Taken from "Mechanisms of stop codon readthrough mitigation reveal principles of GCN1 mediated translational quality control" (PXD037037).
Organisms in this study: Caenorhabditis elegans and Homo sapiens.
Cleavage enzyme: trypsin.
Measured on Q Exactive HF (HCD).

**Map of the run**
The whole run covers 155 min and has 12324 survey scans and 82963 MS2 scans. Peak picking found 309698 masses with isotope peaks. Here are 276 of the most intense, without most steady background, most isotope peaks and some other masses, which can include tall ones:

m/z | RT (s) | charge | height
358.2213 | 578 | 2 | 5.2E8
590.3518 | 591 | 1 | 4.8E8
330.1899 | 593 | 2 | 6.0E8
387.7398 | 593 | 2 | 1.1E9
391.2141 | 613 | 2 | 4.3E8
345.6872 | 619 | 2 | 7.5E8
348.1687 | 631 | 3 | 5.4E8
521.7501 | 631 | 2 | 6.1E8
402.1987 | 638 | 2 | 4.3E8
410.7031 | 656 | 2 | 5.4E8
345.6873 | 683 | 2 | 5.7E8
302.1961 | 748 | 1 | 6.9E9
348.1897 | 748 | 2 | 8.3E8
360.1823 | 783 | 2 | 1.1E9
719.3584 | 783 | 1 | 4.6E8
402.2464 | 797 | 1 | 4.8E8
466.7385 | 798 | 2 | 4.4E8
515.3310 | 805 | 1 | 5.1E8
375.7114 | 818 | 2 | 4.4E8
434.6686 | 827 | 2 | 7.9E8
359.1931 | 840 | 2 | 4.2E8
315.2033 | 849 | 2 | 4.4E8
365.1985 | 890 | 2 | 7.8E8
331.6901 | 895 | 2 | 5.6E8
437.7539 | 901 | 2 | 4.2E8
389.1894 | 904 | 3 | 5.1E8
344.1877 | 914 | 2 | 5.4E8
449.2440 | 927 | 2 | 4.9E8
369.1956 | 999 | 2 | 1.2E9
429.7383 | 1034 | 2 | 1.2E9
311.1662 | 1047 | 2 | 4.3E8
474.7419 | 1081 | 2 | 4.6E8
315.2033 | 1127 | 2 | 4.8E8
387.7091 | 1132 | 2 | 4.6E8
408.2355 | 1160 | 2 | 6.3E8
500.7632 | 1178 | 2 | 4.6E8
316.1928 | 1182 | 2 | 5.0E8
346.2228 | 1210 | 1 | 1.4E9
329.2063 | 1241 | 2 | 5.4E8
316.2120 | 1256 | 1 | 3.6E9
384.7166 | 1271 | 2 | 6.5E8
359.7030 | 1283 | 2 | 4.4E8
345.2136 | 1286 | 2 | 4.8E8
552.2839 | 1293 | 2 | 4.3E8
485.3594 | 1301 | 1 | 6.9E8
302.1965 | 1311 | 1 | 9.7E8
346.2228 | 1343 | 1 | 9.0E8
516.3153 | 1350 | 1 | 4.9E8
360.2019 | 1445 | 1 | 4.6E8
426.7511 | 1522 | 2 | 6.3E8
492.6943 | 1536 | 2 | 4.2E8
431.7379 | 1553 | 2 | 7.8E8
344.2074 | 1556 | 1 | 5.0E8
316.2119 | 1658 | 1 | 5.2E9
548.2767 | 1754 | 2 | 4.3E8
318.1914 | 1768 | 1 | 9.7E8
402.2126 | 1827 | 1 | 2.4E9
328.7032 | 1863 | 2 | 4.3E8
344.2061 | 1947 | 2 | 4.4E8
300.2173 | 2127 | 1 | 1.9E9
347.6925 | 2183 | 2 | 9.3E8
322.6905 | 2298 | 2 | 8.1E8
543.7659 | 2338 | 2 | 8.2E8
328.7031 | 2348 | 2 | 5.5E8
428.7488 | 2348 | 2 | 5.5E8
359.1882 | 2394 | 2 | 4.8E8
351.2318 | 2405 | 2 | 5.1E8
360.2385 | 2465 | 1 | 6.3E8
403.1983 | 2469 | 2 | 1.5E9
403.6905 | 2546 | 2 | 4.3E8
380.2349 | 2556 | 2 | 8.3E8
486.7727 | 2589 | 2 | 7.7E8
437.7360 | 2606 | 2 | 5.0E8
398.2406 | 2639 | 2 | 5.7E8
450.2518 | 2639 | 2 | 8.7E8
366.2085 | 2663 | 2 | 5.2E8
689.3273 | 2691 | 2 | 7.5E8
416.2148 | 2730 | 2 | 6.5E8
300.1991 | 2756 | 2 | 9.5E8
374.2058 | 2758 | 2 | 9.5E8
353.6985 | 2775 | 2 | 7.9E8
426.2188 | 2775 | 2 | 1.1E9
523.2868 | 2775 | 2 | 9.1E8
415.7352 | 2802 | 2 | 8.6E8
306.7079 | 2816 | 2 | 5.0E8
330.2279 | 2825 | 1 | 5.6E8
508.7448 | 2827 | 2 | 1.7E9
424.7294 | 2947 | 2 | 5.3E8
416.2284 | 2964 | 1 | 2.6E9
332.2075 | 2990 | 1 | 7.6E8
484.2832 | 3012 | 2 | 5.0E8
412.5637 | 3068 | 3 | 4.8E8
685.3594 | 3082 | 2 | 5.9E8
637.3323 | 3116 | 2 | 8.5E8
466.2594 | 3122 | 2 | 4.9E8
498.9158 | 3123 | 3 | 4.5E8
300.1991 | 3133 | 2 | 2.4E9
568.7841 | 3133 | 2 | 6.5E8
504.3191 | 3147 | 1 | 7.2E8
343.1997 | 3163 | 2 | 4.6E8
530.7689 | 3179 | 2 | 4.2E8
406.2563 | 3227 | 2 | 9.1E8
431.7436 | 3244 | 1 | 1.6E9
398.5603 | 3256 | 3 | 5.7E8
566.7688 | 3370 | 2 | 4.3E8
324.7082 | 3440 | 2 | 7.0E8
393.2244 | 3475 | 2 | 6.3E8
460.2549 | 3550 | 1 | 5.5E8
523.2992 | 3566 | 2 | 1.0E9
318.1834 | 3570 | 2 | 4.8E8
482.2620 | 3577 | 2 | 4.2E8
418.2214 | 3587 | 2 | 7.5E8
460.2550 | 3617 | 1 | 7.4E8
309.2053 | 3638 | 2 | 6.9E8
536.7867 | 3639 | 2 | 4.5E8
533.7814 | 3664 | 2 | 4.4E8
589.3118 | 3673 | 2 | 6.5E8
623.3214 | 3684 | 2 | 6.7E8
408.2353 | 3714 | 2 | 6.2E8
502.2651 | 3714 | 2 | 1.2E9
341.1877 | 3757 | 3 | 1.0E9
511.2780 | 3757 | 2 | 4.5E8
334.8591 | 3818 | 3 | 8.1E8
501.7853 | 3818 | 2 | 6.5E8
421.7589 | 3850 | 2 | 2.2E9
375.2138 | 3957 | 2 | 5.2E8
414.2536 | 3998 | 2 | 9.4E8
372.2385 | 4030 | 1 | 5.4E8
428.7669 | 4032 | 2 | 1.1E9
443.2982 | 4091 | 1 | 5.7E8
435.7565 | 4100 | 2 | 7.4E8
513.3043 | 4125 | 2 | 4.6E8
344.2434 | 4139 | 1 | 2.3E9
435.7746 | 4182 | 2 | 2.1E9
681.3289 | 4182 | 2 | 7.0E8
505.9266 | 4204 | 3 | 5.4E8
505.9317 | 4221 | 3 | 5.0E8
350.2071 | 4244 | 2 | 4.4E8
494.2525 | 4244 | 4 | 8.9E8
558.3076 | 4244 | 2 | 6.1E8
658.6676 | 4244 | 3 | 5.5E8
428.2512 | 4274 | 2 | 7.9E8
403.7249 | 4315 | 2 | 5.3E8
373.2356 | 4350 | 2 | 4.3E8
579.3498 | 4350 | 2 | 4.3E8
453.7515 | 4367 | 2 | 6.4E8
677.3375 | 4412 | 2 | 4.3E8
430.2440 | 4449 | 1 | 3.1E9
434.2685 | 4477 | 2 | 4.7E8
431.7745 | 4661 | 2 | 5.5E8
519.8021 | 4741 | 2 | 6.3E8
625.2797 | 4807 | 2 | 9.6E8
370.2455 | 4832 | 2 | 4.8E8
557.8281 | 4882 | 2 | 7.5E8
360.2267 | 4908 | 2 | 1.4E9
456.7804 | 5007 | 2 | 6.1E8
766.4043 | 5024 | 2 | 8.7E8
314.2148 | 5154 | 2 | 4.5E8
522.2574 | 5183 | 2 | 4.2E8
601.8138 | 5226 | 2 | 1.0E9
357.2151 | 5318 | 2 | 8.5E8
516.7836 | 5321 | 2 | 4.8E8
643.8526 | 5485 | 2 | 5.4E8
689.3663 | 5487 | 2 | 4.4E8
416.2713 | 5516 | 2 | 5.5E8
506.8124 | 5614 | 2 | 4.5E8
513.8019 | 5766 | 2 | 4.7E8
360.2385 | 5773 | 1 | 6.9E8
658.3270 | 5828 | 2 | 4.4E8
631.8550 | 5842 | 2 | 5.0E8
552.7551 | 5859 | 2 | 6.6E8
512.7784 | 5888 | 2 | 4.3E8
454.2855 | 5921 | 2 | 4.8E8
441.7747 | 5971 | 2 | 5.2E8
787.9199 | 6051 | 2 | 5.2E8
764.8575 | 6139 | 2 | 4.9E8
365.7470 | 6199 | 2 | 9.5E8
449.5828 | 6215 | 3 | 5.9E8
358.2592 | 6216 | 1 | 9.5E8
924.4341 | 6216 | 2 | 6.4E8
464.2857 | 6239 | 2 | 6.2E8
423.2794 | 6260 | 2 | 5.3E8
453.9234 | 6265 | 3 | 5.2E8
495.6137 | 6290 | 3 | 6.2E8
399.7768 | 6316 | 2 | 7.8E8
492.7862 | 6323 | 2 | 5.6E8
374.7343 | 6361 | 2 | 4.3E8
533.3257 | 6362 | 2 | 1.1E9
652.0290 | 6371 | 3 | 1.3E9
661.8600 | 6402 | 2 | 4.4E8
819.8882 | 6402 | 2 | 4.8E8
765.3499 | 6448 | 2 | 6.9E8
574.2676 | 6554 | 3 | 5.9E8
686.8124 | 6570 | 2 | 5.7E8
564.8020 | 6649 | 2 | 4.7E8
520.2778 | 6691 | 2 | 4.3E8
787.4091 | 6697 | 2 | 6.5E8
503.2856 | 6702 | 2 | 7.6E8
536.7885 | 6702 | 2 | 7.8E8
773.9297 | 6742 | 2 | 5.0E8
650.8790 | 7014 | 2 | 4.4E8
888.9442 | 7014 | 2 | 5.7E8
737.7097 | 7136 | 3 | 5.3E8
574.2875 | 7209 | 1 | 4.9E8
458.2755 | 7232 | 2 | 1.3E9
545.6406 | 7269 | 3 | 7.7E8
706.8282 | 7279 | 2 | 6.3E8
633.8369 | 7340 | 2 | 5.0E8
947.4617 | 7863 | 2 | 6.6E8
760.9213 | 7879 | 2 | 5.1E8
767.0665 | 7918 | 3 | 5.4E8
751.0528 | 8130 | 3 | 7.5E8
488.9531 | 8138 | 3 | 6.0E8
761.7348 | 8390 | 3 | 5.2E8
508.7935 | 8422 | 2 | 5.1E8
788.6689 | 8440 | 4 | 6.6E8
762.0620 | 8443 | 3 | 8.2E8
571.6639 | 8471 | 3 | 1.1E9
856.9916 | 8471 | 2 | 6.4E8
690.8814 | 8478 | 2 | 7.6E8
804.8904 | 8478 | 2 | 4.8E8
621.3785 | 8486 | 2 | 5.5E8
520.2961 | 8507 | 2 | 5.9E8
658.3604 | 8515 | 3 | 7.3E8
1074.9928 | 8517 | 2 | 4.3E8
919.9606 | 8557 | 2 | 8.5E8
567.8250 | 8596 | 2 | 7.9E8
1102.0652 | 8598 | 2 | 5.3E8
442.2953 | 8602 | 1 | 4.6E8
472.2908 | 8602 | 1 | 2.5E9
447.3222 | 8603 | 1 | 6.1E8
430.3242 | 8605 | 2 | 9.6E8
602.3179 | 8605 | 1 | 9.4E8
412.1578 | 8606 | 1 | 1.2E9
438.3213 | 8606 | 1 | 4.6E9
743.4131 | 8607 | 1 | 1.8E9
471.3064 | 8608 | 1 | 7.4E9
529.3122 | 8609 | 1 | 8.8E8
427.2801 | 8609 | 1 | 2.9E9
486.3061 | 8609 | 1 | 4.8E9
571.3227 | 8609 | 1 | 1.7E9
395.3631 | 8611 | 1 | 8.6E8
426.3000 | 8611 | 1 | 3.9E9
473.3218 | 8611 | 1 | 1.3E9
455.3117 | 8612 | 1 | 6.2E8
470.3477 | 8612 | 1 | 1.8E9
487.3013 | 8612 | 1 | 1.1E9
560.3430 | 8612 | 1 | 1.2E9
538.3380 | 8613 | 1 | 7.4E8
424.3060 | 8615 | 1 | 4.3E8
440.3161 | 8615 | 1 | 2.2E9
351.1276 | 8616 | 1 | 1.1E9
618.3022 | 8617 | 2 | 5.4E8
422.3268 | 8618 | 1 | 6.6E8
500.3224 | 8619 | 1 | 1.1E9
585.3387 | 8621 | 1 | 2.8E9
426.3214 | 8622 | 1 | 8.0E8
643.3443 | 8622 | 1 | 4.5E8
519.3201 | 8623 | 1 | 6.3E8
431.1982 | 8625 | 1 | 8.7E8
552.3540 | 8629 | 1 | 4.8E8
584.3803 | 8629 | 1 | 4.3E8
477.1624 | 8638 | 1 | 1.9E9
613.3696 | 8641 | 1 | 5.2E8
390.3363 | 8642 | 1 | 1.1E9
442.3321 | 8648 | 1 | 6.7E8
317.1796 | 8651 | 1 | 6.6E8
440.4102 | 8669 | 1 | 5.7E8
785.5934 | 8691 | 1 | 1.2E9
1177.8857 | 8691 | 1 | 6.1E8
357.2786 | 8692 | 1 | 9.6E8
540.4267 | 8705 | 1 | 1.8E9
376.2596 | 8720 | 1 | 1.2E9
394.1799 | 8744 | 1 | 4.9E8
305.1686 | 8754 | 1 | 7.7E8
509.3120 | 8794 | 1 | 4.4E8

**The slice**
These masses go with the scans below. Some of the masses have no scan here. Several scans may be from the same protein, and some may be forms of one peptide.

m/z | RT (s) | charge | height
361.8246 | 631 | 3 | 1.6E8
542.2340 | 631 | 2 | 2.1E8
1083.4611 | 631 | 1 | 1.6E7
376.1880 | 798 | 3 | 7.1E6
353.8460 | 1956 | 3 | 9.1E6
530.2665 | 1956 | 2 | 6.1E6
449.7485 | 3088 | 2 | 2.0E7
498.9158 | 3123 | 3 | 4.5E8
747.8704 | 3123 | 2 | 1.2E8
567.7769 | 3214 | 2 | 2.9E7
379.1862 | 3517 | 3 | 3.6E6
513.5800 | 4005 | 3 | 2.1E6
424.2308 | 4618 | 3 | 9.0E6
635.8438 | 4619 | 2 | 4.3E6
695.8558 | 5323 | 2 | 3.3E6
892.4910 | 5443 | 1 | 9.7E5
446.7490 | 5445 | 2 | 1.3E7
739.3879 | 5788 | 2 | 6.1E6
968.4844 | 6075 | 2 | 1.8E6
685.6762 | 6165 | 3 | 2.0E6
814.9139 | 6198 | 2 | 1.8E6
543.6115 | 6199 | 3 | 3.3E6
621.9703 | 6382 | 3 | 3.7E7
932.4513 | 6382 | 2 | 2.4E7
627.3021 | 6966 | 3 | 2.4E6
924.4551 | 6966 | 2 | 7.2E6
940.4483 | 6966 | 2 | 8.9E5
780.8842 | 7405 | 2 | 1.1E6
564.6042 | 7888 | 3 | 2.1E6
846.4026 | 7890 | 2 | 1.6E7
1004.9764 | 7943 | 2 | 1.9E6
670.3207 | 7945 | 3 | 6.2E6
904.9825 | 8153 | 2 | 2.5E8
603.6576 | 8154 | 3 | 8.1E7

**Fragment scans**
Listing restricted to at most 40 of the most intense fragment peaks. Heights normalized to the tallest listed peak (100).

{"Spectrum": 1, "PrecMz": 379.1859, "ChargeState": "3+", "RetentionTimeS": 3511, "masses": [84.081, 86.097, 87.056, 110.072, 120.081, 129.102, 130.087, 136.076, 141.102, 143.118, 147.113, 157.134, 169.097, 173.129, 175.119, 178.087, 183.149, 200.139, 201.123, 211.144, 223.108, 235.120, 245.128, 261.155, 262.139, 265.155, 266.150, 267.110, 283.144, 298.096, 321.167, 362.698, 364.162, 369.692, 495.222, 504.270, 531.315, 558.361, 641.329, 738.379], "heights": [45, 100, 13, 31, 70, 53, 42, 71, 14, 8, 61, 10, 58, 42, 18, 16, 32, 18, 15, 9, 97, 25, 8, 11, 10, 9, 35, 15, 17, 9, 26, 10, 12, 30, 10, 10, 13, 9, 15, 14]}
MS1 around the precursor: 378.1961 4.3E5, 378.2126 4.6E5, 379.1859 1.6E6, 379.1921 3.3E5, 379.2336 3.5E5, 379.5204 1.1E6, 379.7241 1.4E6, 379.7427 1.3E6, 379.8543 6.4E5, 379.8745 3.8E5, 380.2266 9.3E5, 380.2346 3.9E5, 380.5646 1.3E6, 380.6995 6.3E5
Fragment annotation: 86.10: L/I immonium, 223.11: a2, 136.08: Y immonium, 120.08: F immonium, 147.11: y1, 129.10: y1-H2O, 84.08: K-NH3 immonium, 130.09: y1-NH3, 110.07: H immonium, 369.69: y6^2+, 321.17: y5^2+, 235.12: PH internal, 641.33: y5, 267.11: HE internal, 738.38: y6, 364.16: PHE internal, 495.22: b4, 504.27: y4, 262.14: y2, 245.13: FP internal
Interpretation: SYFPHEIDK (confidence 99%)
From: DNA-directed RNA polymerase subunit (rpoa-1, G5ED21)

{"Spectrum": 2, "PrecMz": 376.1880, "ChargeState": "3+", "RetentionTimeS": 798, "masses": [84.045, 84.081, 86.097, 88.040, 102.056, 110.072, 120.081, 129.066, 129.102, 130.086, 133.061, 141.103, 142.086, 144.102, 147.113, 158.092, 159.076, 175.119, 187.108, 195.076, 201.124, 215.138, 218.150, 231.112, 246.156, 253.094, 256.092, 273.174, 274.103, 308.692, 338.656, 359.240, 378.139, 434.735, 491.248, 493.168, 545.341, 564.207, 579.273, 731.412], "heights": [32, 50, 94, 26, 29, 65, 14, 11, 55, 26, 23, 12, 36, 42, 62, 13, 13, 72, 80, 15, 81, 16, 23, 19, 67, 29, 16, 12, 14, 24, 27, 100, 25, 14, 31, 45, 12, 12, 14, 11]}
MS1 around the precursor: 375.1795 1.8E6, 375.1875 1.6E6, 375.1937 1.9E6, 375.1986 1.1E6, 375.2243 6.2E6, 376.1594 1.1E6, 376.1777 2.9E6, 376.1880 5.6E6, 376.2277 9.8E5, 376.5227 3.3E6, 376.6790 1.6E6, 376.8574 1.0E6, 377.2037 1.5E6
Fragment annotation: 359.24: y3, 86.10: L/I immonium, 175.12: y1, 246.16: y2, 110.07: H immonium, 493.17: b4-H2O, 84.05: E-H2O immonium, 253.09: HD internal, 102.06: a1, 88.04: D immonium, 378.14: b3-H2O, 308.69: y5^2+, 256.09: b4^2+, 434.74: y7^2+, 158.09: y1-NH3, 545.34: y4, 273.17: y4^2+, 564.21: b5-H2O, 731.41: y6
Interpretation: EEHDAK(+58.01)IAR (confidence 75%); alternatively anything else (confidence 25%)
From: Small ribosomal subunit protein eS6 (rps-6, Q9NEN6), if the peptide is right

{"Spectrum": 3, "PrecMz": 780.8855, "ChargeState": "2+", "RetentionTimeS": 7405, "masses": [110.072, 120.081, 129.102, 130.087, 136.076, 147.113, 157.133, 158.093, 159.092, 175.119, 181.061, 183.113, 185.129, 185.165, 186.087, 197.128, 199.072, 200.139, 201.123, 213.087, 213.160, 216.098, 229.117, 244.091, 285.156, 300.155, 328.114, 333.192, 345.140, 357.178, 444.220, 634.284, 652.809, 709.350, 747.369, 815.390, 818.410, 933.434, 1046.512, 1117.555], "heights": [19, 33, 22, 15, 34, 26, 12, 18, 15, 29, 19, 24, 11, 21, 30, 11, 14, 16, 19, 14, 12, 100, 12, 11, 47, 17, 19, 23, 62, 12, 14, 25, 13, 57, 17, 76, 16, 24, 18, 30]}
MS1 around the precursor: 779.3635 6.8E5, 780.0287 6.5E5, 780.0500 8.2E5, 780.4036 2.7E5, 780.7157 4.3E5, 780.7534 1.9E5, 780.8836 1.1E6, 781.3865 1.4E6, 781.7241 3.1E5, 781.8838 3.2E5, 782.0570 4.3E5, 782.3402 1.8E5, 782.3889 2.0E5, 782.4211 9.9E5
Fragment annotation: 216.10: b2, 345.14: b3, 1117.56: y10, 147.11: y1, 634.28: y5, 933.43: y8, 333.19: y2, 129.10: y1-H2O, 328.11: b3-NH3, 201.12: EV-CO internal, 1046.51: y9, 747.37: y6, 300.16: EVA internal, 818.41: y7, 130.09: y1-NH3, 159.09: W immonium, 199.07: b2-NH3, 444.22: y3-H2O, 357.18: QEV internal, 229.12: EV internal, 157.13: AI-CO internal, 185.13: AI internal
Interpretation: SQEVAIDALGDEWK (confidence 99%)
From: Small ribosomal subunit protein eS6 (rps-6, Q9NEN6)

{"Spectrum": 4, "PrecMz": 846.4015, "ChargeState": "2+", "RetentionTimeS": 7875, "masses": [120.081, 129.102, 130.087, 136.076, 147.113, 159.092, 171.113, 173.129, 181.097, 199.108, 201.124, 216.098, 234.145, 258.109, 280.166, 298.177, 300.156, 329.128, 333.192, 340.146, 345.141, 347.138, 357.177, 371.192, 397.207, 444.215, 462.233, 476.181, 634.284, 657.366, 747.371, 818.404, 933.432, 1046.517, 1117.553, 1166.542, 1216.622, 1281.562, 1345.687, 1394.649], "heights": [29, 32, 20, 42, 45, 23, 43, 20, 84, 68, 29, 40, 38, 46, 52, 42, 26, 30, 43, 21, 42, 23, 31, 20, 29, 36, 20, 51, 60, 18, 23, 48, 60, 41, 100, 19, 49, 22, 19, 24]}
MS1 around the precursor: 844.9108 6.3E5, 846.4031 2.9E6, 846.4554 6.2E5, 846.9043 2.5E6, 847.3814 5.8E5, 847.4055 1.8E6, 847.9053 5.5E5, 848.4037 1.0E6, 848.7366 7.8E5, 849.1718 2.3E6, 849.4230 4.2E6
Compared with scan 3, the neutral mass is about 131.03 Da heavier. Shared peaks include scan 3's y1, y2, y5, y6, y7, y8, y9 and y10. Moved by the same mass: scan 3's b2 to 347.14 (b3 here), b3 to 476.18 (b4 here).
Fragment annotation: 1117.55: y10, 933.43: y8, 634.28: y5, 476.18: b4, 1216.62: y11, 818.40: y7, 258.11: QE internal, 147.11: y1, 171.11: VA internal, 333.19: y2, 345.14: SQE internal, 1046.52: y9, 216.10: SQ internal, 129.10: y1-H2O, 357.18: QEV internal, 329.13: b3-H2O, 300.16: EVA internal, 159.09: W immonium, 747.37: y6, 347.14: b3, 130.09: y1-NH3, 371.19: AIDA internal, 462.23: y3
Interpretation: MSQEVAIDALGDEWK (confidence 99%)
From: Small ribosomal subunit protein eS6 (rps-6, Q9NEN6)

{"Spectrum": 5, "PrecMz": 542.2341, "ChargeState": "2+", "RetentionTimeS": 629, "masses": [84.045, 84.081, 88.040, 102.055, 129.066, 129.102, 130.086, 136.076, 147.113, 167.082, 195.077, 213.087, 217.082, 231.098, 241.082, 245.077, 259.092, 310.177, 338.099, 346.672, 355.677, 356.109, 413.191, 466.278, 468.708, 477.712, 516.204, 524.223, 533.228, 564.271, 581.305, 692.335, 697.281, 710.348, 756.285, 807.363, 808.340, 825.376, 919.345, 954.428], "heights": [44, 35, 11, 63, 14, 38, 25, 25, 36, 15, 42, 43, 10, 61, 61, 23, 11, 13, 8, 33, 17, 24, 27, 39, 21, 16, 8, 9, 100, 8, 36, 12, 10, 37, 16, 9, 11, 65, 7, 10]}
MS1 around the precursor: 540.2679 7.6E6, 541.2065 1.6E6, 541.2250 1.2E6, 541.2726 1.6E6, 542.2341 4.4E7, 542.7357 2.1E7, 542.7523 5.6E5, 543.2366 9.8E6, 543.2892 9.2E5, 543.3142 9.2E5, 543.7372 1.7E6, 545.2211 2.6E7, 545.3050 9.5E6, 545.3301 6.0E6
Fragment annotation: 533.23: precursor-H2O^2+, 825.38: y6, 102.06: a1, 231.10: a2, 241.08: b2-H2O, 84.05: E-H2O immonium, 466.28: y3, 129.10: y1-H2O, 710.35: y5, 581.31: y4, 147.11: y1, 84.08: K-NH3 immonium, 346.67: y5-H2O^2+, 413.19: y6^2+, 136.08: Y immonium, 130.09: y1-NH3, 356.11: b3-H2O, 245.08: ED internal, 468.71: y7-H2O^2+, 355.68: y5^2+, 477.71: y7^2+, 756.29: b6-H2O, 310.18: y2, 692.34: y5-H2O, 259.09: b2, 88.04: D immonium, 217.08: ED-CO internal, 807.36: y6-H2O, 516.20: DEDR internal, 919.35: b7-H2O
Interpretation: EEDEDRYK (confidence 99%)
From: Large ribosomal subunit protein uL18 (rpl-5, P49405)

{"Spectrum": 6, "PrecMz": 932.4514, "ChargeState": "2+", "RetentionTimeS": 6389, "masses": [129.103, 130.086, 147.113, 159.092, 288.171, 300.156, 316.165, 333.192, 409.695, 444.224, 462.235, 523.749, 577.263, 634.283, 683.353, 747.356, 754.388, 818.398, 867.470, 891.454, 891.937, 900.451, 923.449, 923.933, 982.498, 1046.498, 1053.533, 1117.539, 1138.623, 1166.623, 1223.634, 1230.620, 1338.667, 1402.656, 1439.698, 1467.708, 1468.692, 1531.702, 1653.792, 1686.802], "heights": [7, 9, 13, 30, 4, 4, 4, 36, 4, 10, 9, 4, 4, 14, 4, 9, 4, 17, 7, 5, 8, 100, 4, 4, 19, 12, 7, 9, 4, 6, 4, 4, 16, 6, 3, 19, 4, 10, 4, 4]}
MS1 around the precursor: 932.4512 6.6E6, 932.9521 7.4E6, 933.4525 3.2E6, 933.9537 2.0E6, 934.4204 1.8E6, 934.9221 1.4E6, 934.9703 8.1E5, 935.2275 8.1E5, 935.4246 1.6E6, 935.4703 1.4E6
Compared with scan 4, this peptide measures about 172.10 Da heavier. Shared peaks include scan 4's y1, y2, y3 and y5.
Fragment annotation: 900.45: precursor-CH4SO^2+, 333.19: y2, 159.09: W immonium, 1467.71: b14-CH4SO, 982.50: b9-CH4SO, 818.40: b7, 1338.67: b13-CH4SO, 634.28: y5, 147.11: y1, 1046.50: b9, 444.22: y3-H2O, 1531.70: b14, 747.36: b6, 462.24: y3, 130.09: y1-NH3, 1117.54: b10, 129.10: y1-H2O, 1053.53: b10-CH4SO, 867.47: b8-CH4SO, 1166.62: b11-CH4SO, 1402.66: b13, 754.39: b7-CH4SO, 577.26: y4, 923.93: precursor-NH3^2+, 316.17: y2-NH3, 1653.79: b15-CH4SO, 300.16: EVA internal, 683.35: b6-CH4SO, 1223.63: b12-CH4SO, 523.75: b9^2+, 923.45: precursor-H2O^2+, 1230.62: b11
Interpretation: RM(+15.99)SQEVAIDALGDEWK (confidence 99%)
From: Small ribosomal subunit protein eS6 (rps-6, Q9NEN6)

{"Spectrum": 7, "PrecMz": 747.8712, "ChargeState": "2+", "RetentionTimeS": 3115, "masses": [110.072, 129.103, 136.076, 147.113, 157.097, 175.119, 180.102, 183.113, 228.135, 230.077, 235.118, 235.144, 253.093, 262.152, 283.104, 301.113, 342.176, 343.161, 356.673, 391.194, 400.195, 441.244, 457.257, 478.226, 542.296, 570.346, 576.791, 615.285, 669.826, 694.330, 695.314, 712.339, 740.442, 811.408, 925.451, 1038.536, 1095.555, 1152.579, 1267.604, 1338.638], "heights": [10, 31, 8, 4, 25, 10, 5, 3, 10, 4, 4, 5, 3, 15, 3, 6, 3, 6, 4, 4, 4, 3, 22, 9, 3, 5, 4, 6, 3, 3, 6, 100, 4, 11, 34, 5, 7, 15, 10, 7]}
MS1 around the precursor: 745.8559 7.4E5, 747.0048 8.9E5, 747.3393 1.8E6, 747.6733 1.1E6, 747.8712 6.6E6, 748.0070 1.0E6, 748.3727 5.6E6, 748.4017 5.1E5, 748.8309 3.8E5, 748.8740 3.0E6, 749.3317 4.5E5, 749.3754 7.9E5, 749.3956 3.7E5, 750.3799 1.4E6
Fragment annotation: 712.34: y6, 925.45: y8, 129.10: a2, 157.10: b2, 1152.58: y11, 262.15: y2, 811.41: y7, 175.12: y1, 228.14: b3, 110.07: H immonium, 1267.60: y12, 478.23: y4, 1095.56: y10, 1338.64: y13, 695.31: y6-NH3, 343.16: b4, 615.29: y5, 301.11: ADGG internal, 1038.54: y9, 576.79: y11^2+, 230.08: DGG internal, 235.12: PH internal, 391.19: y3, 342.18: GGIN internal, 694.33: y6-H2O, 669.83: y13^2+
Interpretation: GVADGGINVPHSESR (confidence 99%)
From: Large ribosomal subunit protein uL18 (rpl-5, P49405)

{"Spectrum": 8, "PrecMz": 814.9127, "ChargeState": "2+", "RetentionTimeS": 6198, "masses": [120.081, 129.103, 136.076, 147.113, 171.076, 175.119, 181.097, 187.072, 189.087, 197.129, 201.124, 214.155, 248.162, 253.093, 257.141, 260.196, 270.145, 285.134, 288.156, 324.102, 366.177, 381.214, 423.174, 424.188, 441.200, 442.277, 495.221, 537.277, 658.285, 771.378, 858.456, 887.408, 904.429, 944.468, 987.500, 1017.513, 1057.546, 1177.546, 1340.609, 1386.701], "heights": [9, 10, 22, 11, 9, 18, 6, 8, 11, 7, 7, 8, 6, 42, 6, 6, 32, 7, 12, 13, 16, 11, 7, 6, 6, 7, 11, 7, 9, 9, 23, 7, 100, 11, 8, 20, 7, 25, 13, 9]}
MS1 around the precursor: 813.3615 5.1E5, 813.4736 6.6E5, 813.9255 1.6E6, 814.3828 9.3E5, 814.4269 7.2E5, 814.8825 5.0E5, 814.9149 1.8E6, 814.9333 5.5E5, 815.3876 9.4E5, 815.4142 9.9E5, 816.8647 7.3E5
Fragment annotation: 253.09: b2, 858.46: y8, 136.08: Y immonium, 366.18: b3, 495.22: b4, 147.11: y1, 129.10: y1-H2O, 658.29: b5, 771.38: b6, 248.16: y2
Interpretation: DHLEYLPGVVEETK (confidence 99%)
From: N-acylethanolamine-hydrolyzing acid amidase (Y55D5A.3, Q9GUI1)
Further peaks fit a co-eluting peptide: TSVYC(+57.02)LPSSNSWAR, charge 2, m/z 814.38; its peaks: 175.12: y1, 189.09: b2, 288.16: b3, 904.43: y8, 1017.51: y9, 1177.55: y10, 1340.61: y11

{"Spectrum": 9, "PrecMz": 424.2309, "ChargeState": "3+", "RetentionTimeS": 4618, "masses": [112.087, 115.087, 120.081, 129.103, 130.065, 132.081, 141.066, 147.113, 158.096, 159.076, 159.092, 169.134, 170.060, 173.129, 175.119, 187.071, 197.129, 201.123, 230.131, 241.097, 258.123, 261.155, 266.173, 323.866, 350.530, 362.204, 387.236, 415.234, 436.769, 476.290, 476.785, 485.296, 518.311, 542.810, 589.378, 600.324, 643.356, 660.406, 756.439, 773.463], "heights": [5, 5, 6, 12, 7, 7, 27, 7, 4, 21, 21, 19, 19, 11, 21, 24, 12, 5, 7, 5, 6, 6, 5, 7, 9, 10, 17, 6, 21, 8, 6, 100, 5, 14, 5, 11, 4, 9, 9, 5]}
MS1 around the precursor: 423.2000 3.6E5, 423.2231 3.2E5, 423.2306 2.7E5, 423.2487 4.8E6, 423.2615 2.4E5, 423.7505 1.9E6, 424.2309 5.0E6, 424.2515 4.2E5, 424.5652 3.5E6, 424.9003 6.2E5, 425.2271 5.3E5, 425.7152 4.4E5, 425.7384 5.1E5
Fragment annotation: 485.30: y8^2+, 187.07: b2, 175.12: y1, 159.08: a2, 436.77: y7^2+, 169.13: PV-CO internal, 387.24: y6^2+, 542.81: y9^2+, 197.13: PV internal, 173.13: SL-CO internal, 600.32: y10^2+, 756.44: y6-NH3, 476.29: y8-H2O^2+, 323.87: y8^3+, 476.79: y8-NH3^2+, 773.46: y6, 112.09: R-NH3 immonium, 266.17: y4^2+, 201.12: SL internal, 643.36: y5-NH3
Interpretation: ADDPVLESLRR (confidence 99%)
From: Glycogen [starch] synthase (gsy-1, Q9U2D9)

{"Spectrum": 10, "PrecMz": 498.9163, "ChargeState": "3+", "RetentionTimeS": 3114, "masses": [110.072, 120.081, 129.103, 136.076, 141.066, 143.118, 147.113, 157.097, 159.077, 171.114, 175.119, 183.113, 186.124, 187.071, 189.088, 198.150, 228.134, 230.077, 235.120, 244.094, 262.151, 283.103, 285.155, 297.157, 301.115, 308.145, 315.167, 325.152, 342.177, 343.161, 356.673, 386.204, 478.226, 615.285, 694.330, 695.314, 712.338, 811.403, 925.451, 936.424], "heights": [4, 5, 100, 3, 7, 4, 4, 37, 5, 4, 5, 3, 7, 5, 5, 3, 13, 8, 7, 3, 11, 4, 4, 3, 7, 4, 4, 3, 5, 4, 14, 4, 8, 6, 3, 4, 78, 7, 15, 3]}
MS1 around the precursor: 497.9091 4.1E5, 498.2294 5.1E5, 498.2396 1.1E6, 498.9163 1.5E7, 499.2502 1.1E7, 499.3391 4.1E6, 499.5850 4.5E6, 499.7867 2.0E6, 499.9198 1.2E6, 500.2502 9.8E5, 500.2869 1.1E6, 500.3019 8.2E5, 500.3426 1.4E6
The same neutral mass as scan 7, in a different charge state and at about the same time. Recurring here: that scan's b4, y1, y2, y4, y5, y6, y7 and y8.
Fragment annotation: 129.10: a2, 712.34: y6, 157.10: b2, 925.45: y8, 356.67: y6^2+, 228.13: b3, 262.15: y2, 478.23: y4, 230.08: DGG internal, 811.40: y7, 301.12: ADGG internal, 235.12: PH internal, 615.29: y5, 159.08: AD-CO internal, 187.07: AD internal, 342.18: GGIN internal, 175.12: y1, 695.31: y6-NH3, 110.07: H immonium, 285.16: GIN internal, 308.15: y5^2+, 143.12: VA-CO internal, 315.17: a4, 171.11: VA internal, 343.16: b4, 244.09: ADG internal, 325.15: b4-H2O, 694.33: y6-H2O
Interpretation: GVADGGINVPHSESR (confidence 99%)
From: Large ribosomal subunit protein uL18 (rpl-5, P49405)

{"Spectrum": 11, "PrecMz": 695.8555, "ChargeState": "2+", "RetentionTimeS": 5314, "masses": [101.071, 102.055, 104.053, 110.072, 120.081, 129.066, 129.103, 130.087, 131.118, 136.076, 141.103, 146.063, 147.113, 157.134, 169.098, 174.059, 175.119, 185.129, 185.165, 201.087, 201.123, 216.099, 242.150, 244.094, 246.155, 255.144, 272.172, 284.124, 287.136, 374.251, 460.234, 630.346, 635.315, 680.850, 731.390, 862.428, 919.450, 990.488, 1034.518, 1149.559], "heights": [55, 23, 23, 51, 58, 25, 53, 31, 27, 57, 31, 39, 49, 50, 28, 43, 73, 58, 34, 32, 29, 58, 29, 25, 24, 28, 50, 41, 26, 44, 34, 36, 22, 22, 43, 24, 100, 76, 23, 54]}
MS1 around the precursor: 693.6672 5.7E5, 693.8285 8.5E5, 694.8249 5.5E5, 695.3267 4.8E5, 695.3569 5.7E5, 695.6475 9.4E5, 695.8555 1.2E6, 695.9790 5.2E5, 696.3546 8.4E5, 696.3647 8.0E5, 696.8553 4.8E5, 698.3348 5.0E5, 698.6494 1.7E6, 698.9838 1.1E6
Fragment annotation: 919.45: y9, 990.49: y10, 175.12: y1, 185.13: b2, 101.07: Q immonium, 272.17: y2, 157.13: a2, 731.39: y7, 630.35: y6, 460.23: y4, 255.14: y2-NH3, 287.14: ASQ internal, 862.43: y8, 104.05: M immonium
Interpretation: LASQAGMTGIGMPR with an M+1 precursor (confidence 90%)
From: Calponin-like protein OV9M (clik-1, Q23050)

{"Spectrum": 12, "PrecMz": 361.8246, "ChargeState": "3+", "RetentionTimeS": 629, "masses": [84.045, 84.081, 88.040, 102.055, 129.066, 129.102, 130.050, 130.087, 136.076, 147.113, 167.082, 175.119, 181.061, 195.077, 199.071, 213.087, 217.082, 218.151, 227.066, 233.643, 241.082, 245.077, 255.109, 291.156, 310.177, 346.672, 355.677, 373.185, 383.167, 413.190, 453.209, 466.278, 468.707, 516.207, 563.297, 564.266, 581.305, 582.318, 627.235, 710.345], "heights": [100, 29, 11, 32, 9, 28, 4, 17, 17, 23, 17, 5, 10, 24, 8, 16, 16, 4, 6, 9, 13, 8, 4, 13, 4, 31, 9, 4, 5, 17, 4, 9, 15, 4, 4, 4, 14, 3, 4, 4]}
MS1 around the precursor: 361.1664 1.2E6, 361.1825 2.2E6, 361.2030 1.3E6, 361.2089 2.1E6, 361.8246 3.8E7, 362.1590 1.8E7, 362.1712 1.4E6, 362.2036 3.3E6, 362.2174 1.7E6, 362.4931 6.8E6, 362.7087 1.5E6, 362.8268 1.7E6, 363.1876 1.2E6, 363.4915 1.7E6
The same neutral mass as scan 5, at another charge and at about the same time. The peaks in common include that scan's y1, y2, y3, y4, y5, y5^2+ and y6^2+.
Fragment annotation: 84.05: E-H2O immonium, 102.06: a1, 346.67: y5-H2O^2+, 84.08: K-NH3 immonium, 129.10: y1-H2O, 147.11: y1, 130.09: y1-NH3, 413.19: y6^2+, 136.08: Y immonium, 217.08: ED-CO internal, 468.71: y7-H2O^2+, 581.31: y4, 241.08: b2-H2O, 291.16: y4^2+, 88.04: D immonium, 466.28: y3, 355.68: y5^2+, 233.64: y3^2+, 245.08: ED internal, 227.07: ED-H2O internal, 516.21: DEDR internal, 310.18: y2, 710.35: y5, 563.30: y4-H2O
Interpretation: EEDEDRYK (confidence 99%)
From: Large ribosomal subunit protein uL18 (rpl-5, P49405)

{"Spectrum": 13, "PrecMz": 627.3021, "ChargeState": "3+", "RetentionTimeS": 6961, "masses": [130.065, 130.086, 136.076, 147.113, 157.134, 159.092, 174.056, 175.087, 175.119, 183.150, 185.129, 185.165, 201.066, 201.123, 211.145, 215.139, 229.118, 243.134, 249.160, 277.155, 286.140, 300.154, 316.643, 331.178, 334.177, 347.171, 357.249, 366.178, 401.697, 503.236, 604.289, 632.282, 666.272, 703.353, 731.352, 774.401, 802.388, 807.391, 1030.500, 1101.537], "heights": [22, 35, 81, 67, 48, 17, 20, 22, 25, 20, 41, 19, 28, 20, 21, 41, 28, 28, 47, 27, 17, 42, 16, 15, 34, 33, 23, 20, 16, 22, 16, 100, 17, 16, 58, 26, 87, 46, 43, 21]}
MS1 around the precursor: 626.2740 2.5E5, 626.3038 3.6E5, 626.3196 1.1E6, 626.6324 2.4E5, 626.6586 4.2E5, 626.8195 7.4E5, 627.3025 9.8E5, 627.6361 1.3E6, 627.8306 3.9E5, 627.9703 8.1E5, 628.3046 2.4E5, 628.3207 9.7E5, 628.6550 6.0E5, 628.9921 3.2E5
Fragment annotation: 632.28: b5, 802.39: b7, 147.11: y1, 731.35: b6, 1030.50: b9, 300.15: EVA internal, 130.09: y1-NH3, 347.17: y2-H2O, 503.24: b4, 1101.54: b10, 366.18: b6^2+, 159.09: W immonium, 286.14: LGD internal, 666.27: y5, 703.35: a6, 604.29: a5, 316.64: b5^2+, 401.70: b7^2+
Interpretation: RMSQEVAIDALGDEW(+31.99)K (confidence 90%)
From: Small ribosomal subunit protein eS6 (rps-6, Q9NEN6)

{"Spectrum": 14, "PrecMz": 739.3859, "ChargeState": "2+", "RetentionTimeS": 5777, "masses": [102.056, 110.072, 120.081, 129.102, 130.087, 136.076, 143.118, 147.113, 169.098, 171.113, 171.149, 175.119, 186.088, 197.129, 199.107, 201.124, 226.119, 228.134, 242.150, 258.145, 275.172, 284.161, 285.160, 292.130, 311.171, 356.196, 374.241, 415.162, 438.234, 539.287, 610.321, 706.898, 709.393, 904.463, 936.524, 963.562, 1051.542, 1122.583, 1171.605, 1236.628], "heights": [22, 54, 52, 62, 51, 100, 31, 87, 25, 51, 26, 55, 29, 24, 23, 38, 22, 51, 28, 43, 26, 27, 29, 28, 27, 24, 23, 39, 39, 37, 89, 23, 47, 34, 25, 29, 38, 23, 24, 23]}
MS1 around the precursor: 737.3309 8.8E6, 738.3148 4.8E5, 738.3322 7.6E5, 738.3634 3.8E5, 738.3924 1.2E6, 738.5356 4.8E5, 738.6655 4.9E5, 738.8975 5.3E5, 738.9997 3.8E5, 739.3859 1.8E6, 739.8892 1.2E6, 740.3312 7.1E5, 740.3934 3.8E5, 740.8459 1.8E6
Fragment annotation: 136.08: Y immonium, 610.32: y5, 147.11: y1, 129.10: y1-H2O, 228.13: LN internal, 171.11: GL internal, 130.09: y1-NH3, 709.39: y6, 258.15: y2-NH3, 438.23: y3, 415.16: NADN internal, 1051.54: y9, 539.29: y4, 143.12: GL-CO internal, 186.09: NA internal, 292.13: YQ internal, 242.15: b3, 275.17: y2, 936.52: y8, 356.20: b4, 1236.63: y11, 1122.58: y10
Interpretation: AGLNADNLVATYQK (confidence 99%)
From: Large ribosomal subunit protein uL18 (rpl-5, P49405)

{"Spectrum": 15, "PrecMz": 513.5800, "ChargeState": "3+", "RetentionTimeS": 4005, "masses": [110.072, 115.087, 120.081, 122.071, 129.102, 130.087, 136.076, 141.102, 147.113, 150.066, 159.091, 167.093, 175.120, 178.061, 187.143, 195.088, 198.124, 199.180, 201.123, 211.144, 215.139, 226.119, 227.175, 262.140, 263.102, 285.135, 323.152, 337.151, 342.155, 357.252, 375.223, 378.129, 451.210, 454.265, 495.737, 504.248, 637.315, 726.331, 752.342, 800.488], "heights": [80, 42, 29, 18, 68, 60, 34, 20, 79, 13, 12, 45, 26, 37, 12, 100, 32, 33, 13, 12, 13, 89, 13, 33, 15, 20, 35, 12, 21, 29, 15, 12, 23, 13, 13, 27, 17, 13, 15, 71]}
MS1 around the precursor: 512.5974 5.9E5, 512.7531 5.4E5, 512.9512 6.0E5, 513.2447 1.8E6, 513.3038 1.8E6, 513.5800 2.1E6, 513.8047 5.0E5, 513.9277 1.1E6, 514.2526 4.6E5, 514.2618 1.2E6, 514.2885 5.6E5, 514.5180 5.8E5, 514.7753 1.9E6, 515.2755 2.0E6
Fragment annotation: 195.09: b2, 110.07: H immonium, 147.11: y1, 129.10: y1-H2O, 130.09: y1-NH3, 167.09: a2, 262.14: y2, 120.08: F immonium, 451.21: b8^2+, 342.16: b3, 285.14: HF internal, 637.32: y5, 375.22: y3, 752.34: y6, 263.10: DF internal, 378.13: DFD internal, 337.15: b6^2+
Interpretation: GHFHGHLDFDLDK with an M+1 precursor (confidence 99%)
From: Glycogen [starch] synthase (gsy-1, Q9U2D9)

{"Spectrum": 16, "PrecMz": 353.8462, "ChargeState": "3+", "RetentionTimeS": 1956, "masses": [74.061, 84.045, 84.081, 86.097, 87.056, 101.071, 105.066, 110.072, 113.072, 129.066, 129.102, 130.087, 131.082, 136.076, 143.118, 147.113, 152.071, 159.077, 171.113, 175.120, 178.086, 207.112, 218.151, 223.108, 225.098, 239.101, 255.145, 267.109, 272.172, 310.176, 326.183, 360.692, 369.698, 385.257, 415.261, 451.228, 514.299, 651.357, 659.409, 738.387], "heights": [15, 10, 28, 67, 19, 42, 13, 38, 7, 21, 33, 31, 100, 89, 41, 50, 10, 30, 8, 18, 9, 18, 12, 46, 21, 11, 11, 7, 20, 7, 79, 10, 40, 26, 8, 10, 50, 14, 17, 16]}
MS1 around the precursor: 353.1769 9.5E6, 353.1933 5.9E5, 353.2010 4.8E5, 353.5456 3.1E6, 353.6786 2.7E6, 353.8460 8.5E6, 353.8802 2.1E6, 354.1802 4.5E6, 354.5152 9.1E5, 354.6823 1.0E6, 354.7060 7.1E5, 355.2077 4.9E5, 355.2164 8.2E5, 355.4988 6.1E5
Fragment annotation: 131.08: a2, 136.08: Y immonium, 326.18: y5^2+, 86.10: L/I immonium, 514.30: y4, 369.70: y6^2+, 110.07: H immonium, 159.08: b2, 385.26: y3, 225.10: SH internal, 272.17: y2, 175.12: y1, 738.39: y6, 651.36: y5, 255.15: y2-NH3, 451.23: y7^2+, 360.69: y6-H2O^2+, 84.05: E-H2O immonium, 267.11: HE internal
Interpretation: SAYSHELPR (confidence 99%)
From: Large ribosomal subunit protein uL18 (rpl-5, P49405)

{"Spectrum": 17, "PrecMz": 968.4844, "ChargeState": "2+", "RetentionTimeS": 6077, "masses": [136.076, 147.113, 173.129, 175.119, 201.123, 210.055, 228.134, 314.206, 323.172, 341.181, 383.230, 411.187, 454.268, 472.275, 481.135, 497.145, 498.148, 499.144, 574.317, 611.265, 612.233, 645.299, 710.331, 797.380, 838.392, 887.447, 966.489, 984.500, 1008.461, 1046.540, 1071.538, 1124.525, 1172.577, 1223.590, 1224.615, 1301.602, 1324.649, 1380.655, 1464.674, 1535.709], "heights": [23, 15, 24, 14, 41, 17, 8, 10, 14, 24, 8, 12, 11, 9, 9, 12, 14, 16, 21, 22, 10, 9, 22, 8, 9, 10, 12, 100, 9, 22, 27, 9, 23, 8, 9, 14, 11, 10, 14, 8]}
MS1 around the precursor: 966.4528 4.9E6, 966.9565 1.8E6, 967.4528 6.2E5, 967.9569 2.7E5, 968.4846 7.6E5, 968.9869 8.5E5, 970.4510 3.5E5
Fragment annotation: 984.50: y9, 201.12: b2, 1071.54: y10, 173.13: a2, 1172.58: y11, 136.08: Y immonium, 611.27: PPTDAE internal, 574.32: y5, 147.11: y1, 1301.60: y12, 1464.67: y13, 411.19: PPTD internal, 966.49: y9-H2O, 454.27: b5-H2O, 887.45: y8, 314.21: b3, 472.28: b5, 383.23: b4-H2O, 1535.71: y14, 228.13: VQ internal
Interpretation: SLISAYETSPPTDAEVQK (confidence 99%)
From: Cell death abnormality protein 12 (ced-12, Q8STE5)

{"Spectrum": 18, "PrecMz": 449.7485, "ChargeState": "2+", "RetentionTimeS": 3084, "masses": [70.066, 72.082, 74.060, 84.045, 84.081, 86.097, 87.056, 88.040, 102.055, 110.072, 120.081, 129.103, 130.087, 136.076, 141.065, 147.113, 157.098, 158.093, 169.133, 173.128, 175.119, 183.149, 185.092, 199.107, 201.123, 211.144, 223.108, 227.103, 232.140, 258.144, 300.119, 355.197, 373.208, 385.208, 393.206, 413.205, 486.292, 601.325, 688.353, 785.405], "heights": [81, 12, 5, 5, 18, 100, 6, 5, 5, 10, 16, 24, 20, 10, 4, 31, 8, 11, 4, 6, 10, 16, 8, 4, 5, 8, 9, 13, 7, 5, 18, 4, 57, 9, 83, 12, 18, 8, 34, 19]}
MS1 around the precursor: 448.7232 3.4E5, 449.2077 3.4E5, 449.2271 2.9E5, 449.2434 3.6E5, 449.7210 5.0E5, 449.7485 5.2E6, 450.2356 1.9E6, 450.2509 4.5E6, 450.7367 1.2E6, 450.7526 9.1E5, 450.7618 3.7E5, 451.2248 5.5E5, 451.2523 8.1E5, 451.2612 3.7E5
Fragment annotation: 86.10: L/I immonium, 393.21: y7^2+, 70.07: P immonium, 373.21: y3, 688.35: y6, 147.11: y1, 129.10: y1-H2O, 130.09: y1-NH3, 785.41: y7, 84.08: K-NH3 immonium, 486.29: y4, 300.12: PSD internal, 183.15: a2, 227.10: PE internal, 413.21: b4, 385.21: a4, 601.33: y5, 157.10: PS-CO internal, 185.09: PS internal, 211.14: b2, 84.05: E-H2O immonium, 102.06: E immonium, 258.14: y2-H2O, 88.04: D immonium, 199.11: PE-CO internal, 355.20: y3-H2O
Interpretation: LPSDLPEK (confidence 99%)
From: Major facilitator superfamily (MFS) profile domain-containing protein (CELE_Y82E9BR.16, Q9BKR9)

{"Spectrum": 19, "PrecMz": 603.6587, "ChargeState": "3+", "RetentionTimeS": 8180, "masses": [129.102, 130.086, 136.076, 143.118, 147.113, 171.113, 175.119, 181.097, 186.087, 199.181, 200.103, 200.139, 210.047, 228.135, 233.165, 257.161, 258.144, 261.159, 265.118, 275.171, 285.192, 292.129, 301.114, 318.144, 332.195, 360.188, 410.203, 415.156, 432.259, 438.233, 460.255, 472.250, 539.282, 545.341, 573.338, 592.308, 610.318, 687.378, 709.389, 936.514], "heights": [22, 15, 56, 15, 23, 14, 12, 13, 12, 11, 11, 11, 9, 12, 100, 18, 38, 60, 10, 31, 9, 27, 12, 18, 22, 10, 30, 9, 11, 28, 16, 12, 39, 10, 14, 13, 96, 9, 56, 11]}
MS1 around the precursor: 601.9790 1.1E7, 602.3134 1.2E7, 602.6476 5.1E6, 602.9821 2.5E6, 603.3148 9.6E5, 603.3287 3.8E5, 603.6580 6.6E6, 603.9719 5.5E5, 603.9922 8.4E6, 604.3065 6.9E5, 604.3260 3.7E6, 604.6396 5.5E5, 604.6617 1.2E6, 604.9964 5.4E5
Against scan 14, the neutral mass is about 331.20 Da heavier. Recurring here: that scan's y1, y2, y3, y4, y5, y6 and y8. Moved by the same mass: scan 14's b3 to 573.34 (b6 here), b4 to 687.38 (b7 here).
Fragment annotation: 233.17: a2, 610.32: y5, 261.16: b2, 709.39: y6, 136.08: Y immonium, 539.28: y4, 258.14: y2-NH3, 275.17: y2, 438.23: y3, 292.13: YQ internal, 147.11: y1, 332.20: b3, 129.10: y1-H2O, 257.16: y2-H2O, 460.26: b5, 143.12: GL-CO internal, 130.09: y1-NH3, 171.11: GL internal, 573.34: b6, 592.31: y5-H2O, 301.11: NAD internal, 228.14: LN internal, 186.09: NA internal, 432.26: a5, 936.51: y8, 200.14: LN-CO internal, 200.10: AAG internal, 545.34: a6, 265.12: TY internal, 687.38: b7, 415.16: NADN internal
Interpretation: FLAAGLNADNLVATYQK (confidence 99%)
From: Large ribosomal subunit protein uL18 (rpl-5, P49405)

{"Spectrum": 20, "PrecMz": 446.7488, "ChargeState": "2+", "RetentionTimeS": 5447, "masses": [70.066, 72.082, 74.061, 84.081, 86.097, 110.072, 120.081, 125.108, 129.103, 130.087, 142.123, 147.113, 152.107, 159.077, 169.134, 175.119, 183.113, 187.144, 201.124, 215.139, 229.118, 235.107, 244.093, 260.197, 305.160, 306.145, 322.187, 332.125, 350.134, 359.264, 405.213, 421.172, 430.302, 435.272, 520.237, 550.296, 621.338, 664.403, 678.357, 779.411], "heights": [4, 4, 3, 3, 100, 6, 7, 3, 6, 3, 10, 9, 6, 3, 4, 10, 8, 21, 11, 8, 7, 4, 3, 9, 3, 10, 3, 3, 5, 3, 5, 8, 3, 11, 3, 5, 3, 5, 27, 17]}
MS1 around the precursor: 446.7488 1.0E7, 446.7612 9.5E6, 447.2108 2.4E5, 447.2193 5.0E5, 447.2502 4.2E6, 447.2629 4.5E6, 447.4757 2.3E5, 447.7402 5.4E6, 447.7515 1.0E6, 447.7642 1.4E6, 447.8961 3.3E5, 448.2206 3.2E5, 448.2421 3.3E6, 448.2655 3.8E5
Fragment annotation: 86.10: L/I immonium, 678.36: y6, 187.14: a2, 779.41: y7, 201.12: DL-CO internal, 435.27: y3, 175.12: y1, 215.14: b2, 229.12: DL internal, 120.08: F immonium, 550.30: y4, 74.06: T immonium, 621.34: y5, 159.08: TG internal, 305.16: y2-NH3, 322.19: y2, 244.09: GAD internal
Interpretation: LTGADLFR (confidence 99%)
From: Major facilitator superfamily (MFS) profile domain-containing protein (CELE_Y82E9BR.16, Q9BKR9)

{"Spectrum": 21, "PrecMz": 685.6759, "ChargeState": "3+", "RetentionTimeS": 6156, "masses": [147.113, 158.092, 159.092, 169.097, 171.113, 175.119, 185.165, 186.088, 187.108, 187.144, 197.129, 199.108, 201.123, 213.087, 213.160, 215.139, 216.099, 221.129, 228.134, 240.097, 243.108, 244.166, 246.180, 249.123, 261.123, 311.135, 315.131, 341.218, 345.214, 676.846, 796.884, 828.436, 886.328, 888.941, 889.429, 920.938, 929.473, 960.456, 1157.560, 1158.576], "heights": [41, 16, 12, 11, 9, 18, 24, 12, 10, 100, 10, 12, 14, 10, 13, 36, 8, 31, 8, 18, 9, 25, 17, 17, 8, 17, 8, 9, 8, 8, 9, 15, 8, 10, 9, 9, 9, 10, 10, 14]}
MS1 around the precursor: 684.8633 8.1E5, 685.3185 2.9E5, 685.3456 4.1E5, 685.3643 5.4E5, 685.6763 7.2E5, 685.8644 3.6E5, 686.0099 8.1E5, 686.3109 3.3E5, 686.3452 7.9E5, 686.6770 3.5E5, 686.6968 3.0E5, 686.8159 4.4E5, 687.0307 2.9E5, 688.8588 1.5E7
Fragment annotation: 187.14: a2, 147.11: y1, 215.14: b2, 246.18: y2, 197.13: b2-H2O, 888.94: y16-CH4SO^2+, 796.88: y14^2+, 920.94: y16^2+, 228.13: GIG internal
Interpretation: TITFEDTGIGM(+15.99)NREDLVK (confidence 60%); alternatively anything else (confidence 40%)
From: Histidine kinase/HSP90-like ATPase domain-containing protein (hsp-75, Q2L6Y6), if the peptide is right

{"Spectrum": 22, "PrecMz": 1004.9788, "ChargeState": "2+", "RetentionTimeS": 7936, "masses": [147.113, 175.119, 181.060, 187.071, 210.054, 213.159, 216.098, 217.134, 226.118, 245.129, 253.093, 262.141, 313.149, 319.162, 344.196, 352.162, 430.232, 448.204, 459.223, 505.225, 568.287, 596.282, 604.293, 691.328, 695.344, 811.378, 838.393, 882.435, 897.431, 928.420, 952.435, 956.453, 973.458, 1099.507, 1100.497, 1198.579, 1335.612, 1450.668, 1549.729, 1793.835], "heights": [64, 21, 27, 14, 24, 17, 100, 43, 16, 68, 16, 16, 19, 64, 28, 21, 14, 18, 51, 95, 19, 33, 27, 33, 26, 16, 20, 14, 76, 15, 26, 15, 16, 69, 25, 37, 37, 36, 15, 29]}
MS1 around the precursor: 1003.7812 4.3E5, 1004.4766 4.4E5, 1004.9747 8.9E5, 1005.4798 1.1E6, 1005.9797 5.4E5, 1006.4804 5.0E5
Fragment annotation: 216.10: b2, 505.23: y5, 897.43: y16^2+, 1099.51: y10, 245.13: PF internal, 147.11: y1, 319.16: y3, 459.22: PFVD internal, 217.13: PF-CO internal, 1198.58: y11, 1450.67: y13, 596.28: PFVDH internal, 691.33: y7, 1793.84: y16, 344.20: PFV internal, 604.29: y6, 952.44: y9, 352.16: VDH internal, 838.39: y8, 313.15: b3, 448.20: y4, 811.38: b7, 262.14: y2, 226.12: QP internal, 253.09: DH internal, 1549.73: y14, 187.07: GE internal
Interpretation: SQPFVDHVFNFSVGEGDK (confidence 99%)
From: Ribosome biogenesis protein BRX1 homolog (K12H4.3, P34524)

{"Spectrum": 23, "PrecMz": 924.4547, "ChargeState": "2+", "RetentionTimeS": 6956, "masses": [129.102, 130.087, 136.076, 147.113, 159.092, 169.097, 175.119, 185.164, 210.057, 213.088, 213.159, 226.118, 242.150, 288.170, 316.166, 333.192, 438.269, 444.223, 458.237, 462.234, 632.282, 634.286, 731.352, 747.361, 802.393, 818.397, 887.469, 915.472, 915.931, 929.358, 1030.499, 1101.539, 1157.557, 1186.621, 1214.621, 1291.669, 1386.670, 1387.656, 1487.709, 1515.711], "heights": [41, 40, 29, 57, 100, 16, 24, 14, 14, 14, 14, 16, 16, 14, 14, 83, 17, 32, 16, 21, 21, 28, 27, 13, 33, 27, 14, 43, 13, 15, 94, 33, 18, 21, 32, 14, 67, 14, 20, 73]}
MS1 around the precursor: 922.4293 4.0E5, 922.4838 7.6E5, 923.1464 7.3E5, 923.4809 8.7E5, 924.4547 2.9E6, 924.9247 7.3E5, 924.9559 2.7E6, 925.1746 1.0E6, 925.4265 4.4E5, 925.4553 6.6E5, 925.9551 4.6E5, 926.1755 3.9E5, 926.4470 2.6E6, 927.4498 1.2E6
Relative to scan 6, the neutral mass is about 15.99 Da lighter. Shared peaks include scan 6's y1, y2, y3 and y5. Moved by the same mass: that scan's b6 to 731.35, b7 to 802.39, b9 to 1030.50, b10 to 1101.54, b11 to 1214.62.
Fragment annotation: 159.09: W immonium, 1030.50: b9, 333.19: y2, 1515.71: b14, 1386.67: b13, 147.11: y1, 915.47: b8, 129.10: y1-H2O, 130.09: y1-NH3, 1101.54: b10, 802.39: b7, 444.22: y3-H2O, 1214.62: b11, 634.29: y5, 731.35: b6, 1186.62: a11, 462.23: y3, 632.28: b5, 1487.71: a14, 458.24: b8^2+, 242.15: ALG internal, 316.17: y2-NH3, 915.93: precursor-NH3^2+, 747.36: y6
Interpretation: RMSQEVAIDALGDEWK (confidence 99%)
From: Small ribosomal subunit protein eS6 (rps-6, Q9NEN6)

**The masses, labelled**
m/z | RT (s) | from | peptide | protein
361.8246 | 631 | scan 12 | EEDEDRYK | rpl-5
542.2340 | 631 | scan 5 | EEDEDRYK | rpl-5
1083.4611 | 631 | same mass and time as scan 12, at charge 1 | EEDEDRYK | rpl-5
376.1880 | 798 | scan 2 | EEHDAK(+58.01)IAR (uncertain) | rps-6, if the peptide is right
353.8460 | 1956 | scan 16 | SAYSHELPR | rpl-5
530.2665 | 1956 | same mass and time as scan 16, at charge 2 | SAYSHELPR | rpl-5
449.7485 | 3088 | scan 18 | LPSDLPEK | Major facilitator superfamily (MFS) profile domain-containing protein (Q9BKR9)
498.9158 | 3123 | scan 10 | GVADGGINVPHSESR | rpl-5
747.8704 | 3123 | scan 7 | GVADGGINVPHSESR | rpl-5
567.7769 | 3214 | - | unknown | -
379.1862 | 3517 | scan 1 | SYFPHEIDK | rpoa-1
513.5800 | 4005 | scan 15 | GHFHGHLDFDLDK with an M+1 precursor | gsy-1
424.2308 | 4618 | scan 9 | ADDPVLESLRR | gsy-1
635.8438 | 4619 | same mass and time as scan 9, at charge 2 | ADDPVLESLRR | gsy-1
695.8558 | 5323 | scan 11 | LASQAGMTGIGMPR with an M+1 precursor | clik-1
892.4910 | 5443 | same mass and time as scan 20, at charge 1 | LTGADLFR | Major facilitator superfamily (MFS) profile domain-containing protein (Q9BKR9)
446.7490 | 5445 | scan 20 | LTGADLFR | Major facilitator superfamily (MFS) profile domain-containing protein (Q9BKR9)
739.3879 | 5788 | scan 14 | AGLNADNLVATYQK | rpl-5
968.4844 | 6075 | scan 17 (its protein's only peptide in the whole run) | SLISAYETSPPTDAEVQK | ced-12 (rests on one peptide)
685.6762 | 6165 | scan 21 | TITFEDTGIGM(+15.99)NREDLVK (uncertain) | hsp-75, if the peptide is right
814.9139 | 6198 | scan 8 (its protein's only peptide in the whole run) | DHLEYLPGVVEETK | Y55D5A.3 (rests on one peptide)
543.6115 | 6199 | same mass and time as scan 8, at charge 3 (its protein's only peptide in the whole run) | DHLEYLPGVVEETK | Y55D5A.3 (rests on one peptide)
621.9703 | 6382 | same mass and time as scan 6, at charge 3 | RM(+15.99)SQEVAIDALGDEWK | rps-6
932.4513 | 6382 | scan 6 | RM(+15.99)SQEVAIDALGDEWK | rps-6
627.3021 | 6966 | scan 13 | RMSQEVAIDALGDEW(+31.99)K | rps-6
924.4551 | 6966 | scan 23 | RMSQEVAIDALGDEWK | rps-6
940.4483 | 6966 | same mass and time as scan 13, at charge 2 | RMSQEVAIDALGDEW(+31.99)K | rps-6
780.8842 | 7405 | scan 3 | SQEVAIDALGDEWK | rps-6
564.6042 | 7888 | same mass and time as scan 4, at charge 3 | MSQEVAIDALGDEWK | rps-6
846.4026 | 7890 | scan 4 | MSQEVAIDALGDEWK | rps-6
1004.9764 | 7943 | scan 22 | SQPFVDHVFNFSVGEGDK | K12H4.3
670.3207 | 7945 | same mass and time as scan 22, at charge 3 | SQPFVDHVFNFSVGEGDK | K12H4.3
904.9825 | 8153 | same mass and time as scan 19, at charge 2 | FLAAGLNADNLVATYQK | rpl-5
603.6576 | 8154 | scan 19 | FLAAGLNADNLVATYQK | rpl-5

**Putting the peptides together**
- Scans 3, 4, 6, 13 and 23: 3 peptides of Small ribosomal subunit protein eS6 (rps-6, Q9NEN6). These scans cover residues 31-46 of its 246 residues. Scan 2 may belong here too.
- Scans 5, 7, 10, 12, 14, 16 and 19: 5 peptides of Large ribosomal subunit protein uL18 (rpl-5, P49405). These scans cover residues 77-85, 164-178, 212-219 and 225-241 of its 293 residues.
- Scans 9 and 15: 2 peptides of Glycogen [starch] synthase (gsy-1, Q9U2D9). These scans cover residues 328-340 and 473-483 of its 672 residues.
- Scans 18 and 20: 2 peptides of Major facilitator superfamily (MFS) profile domain-containing protein (CELE_Y82E9BR.16, Q9BKR9). These scans cover residues 52-59 and 353-360 of its 575 residues.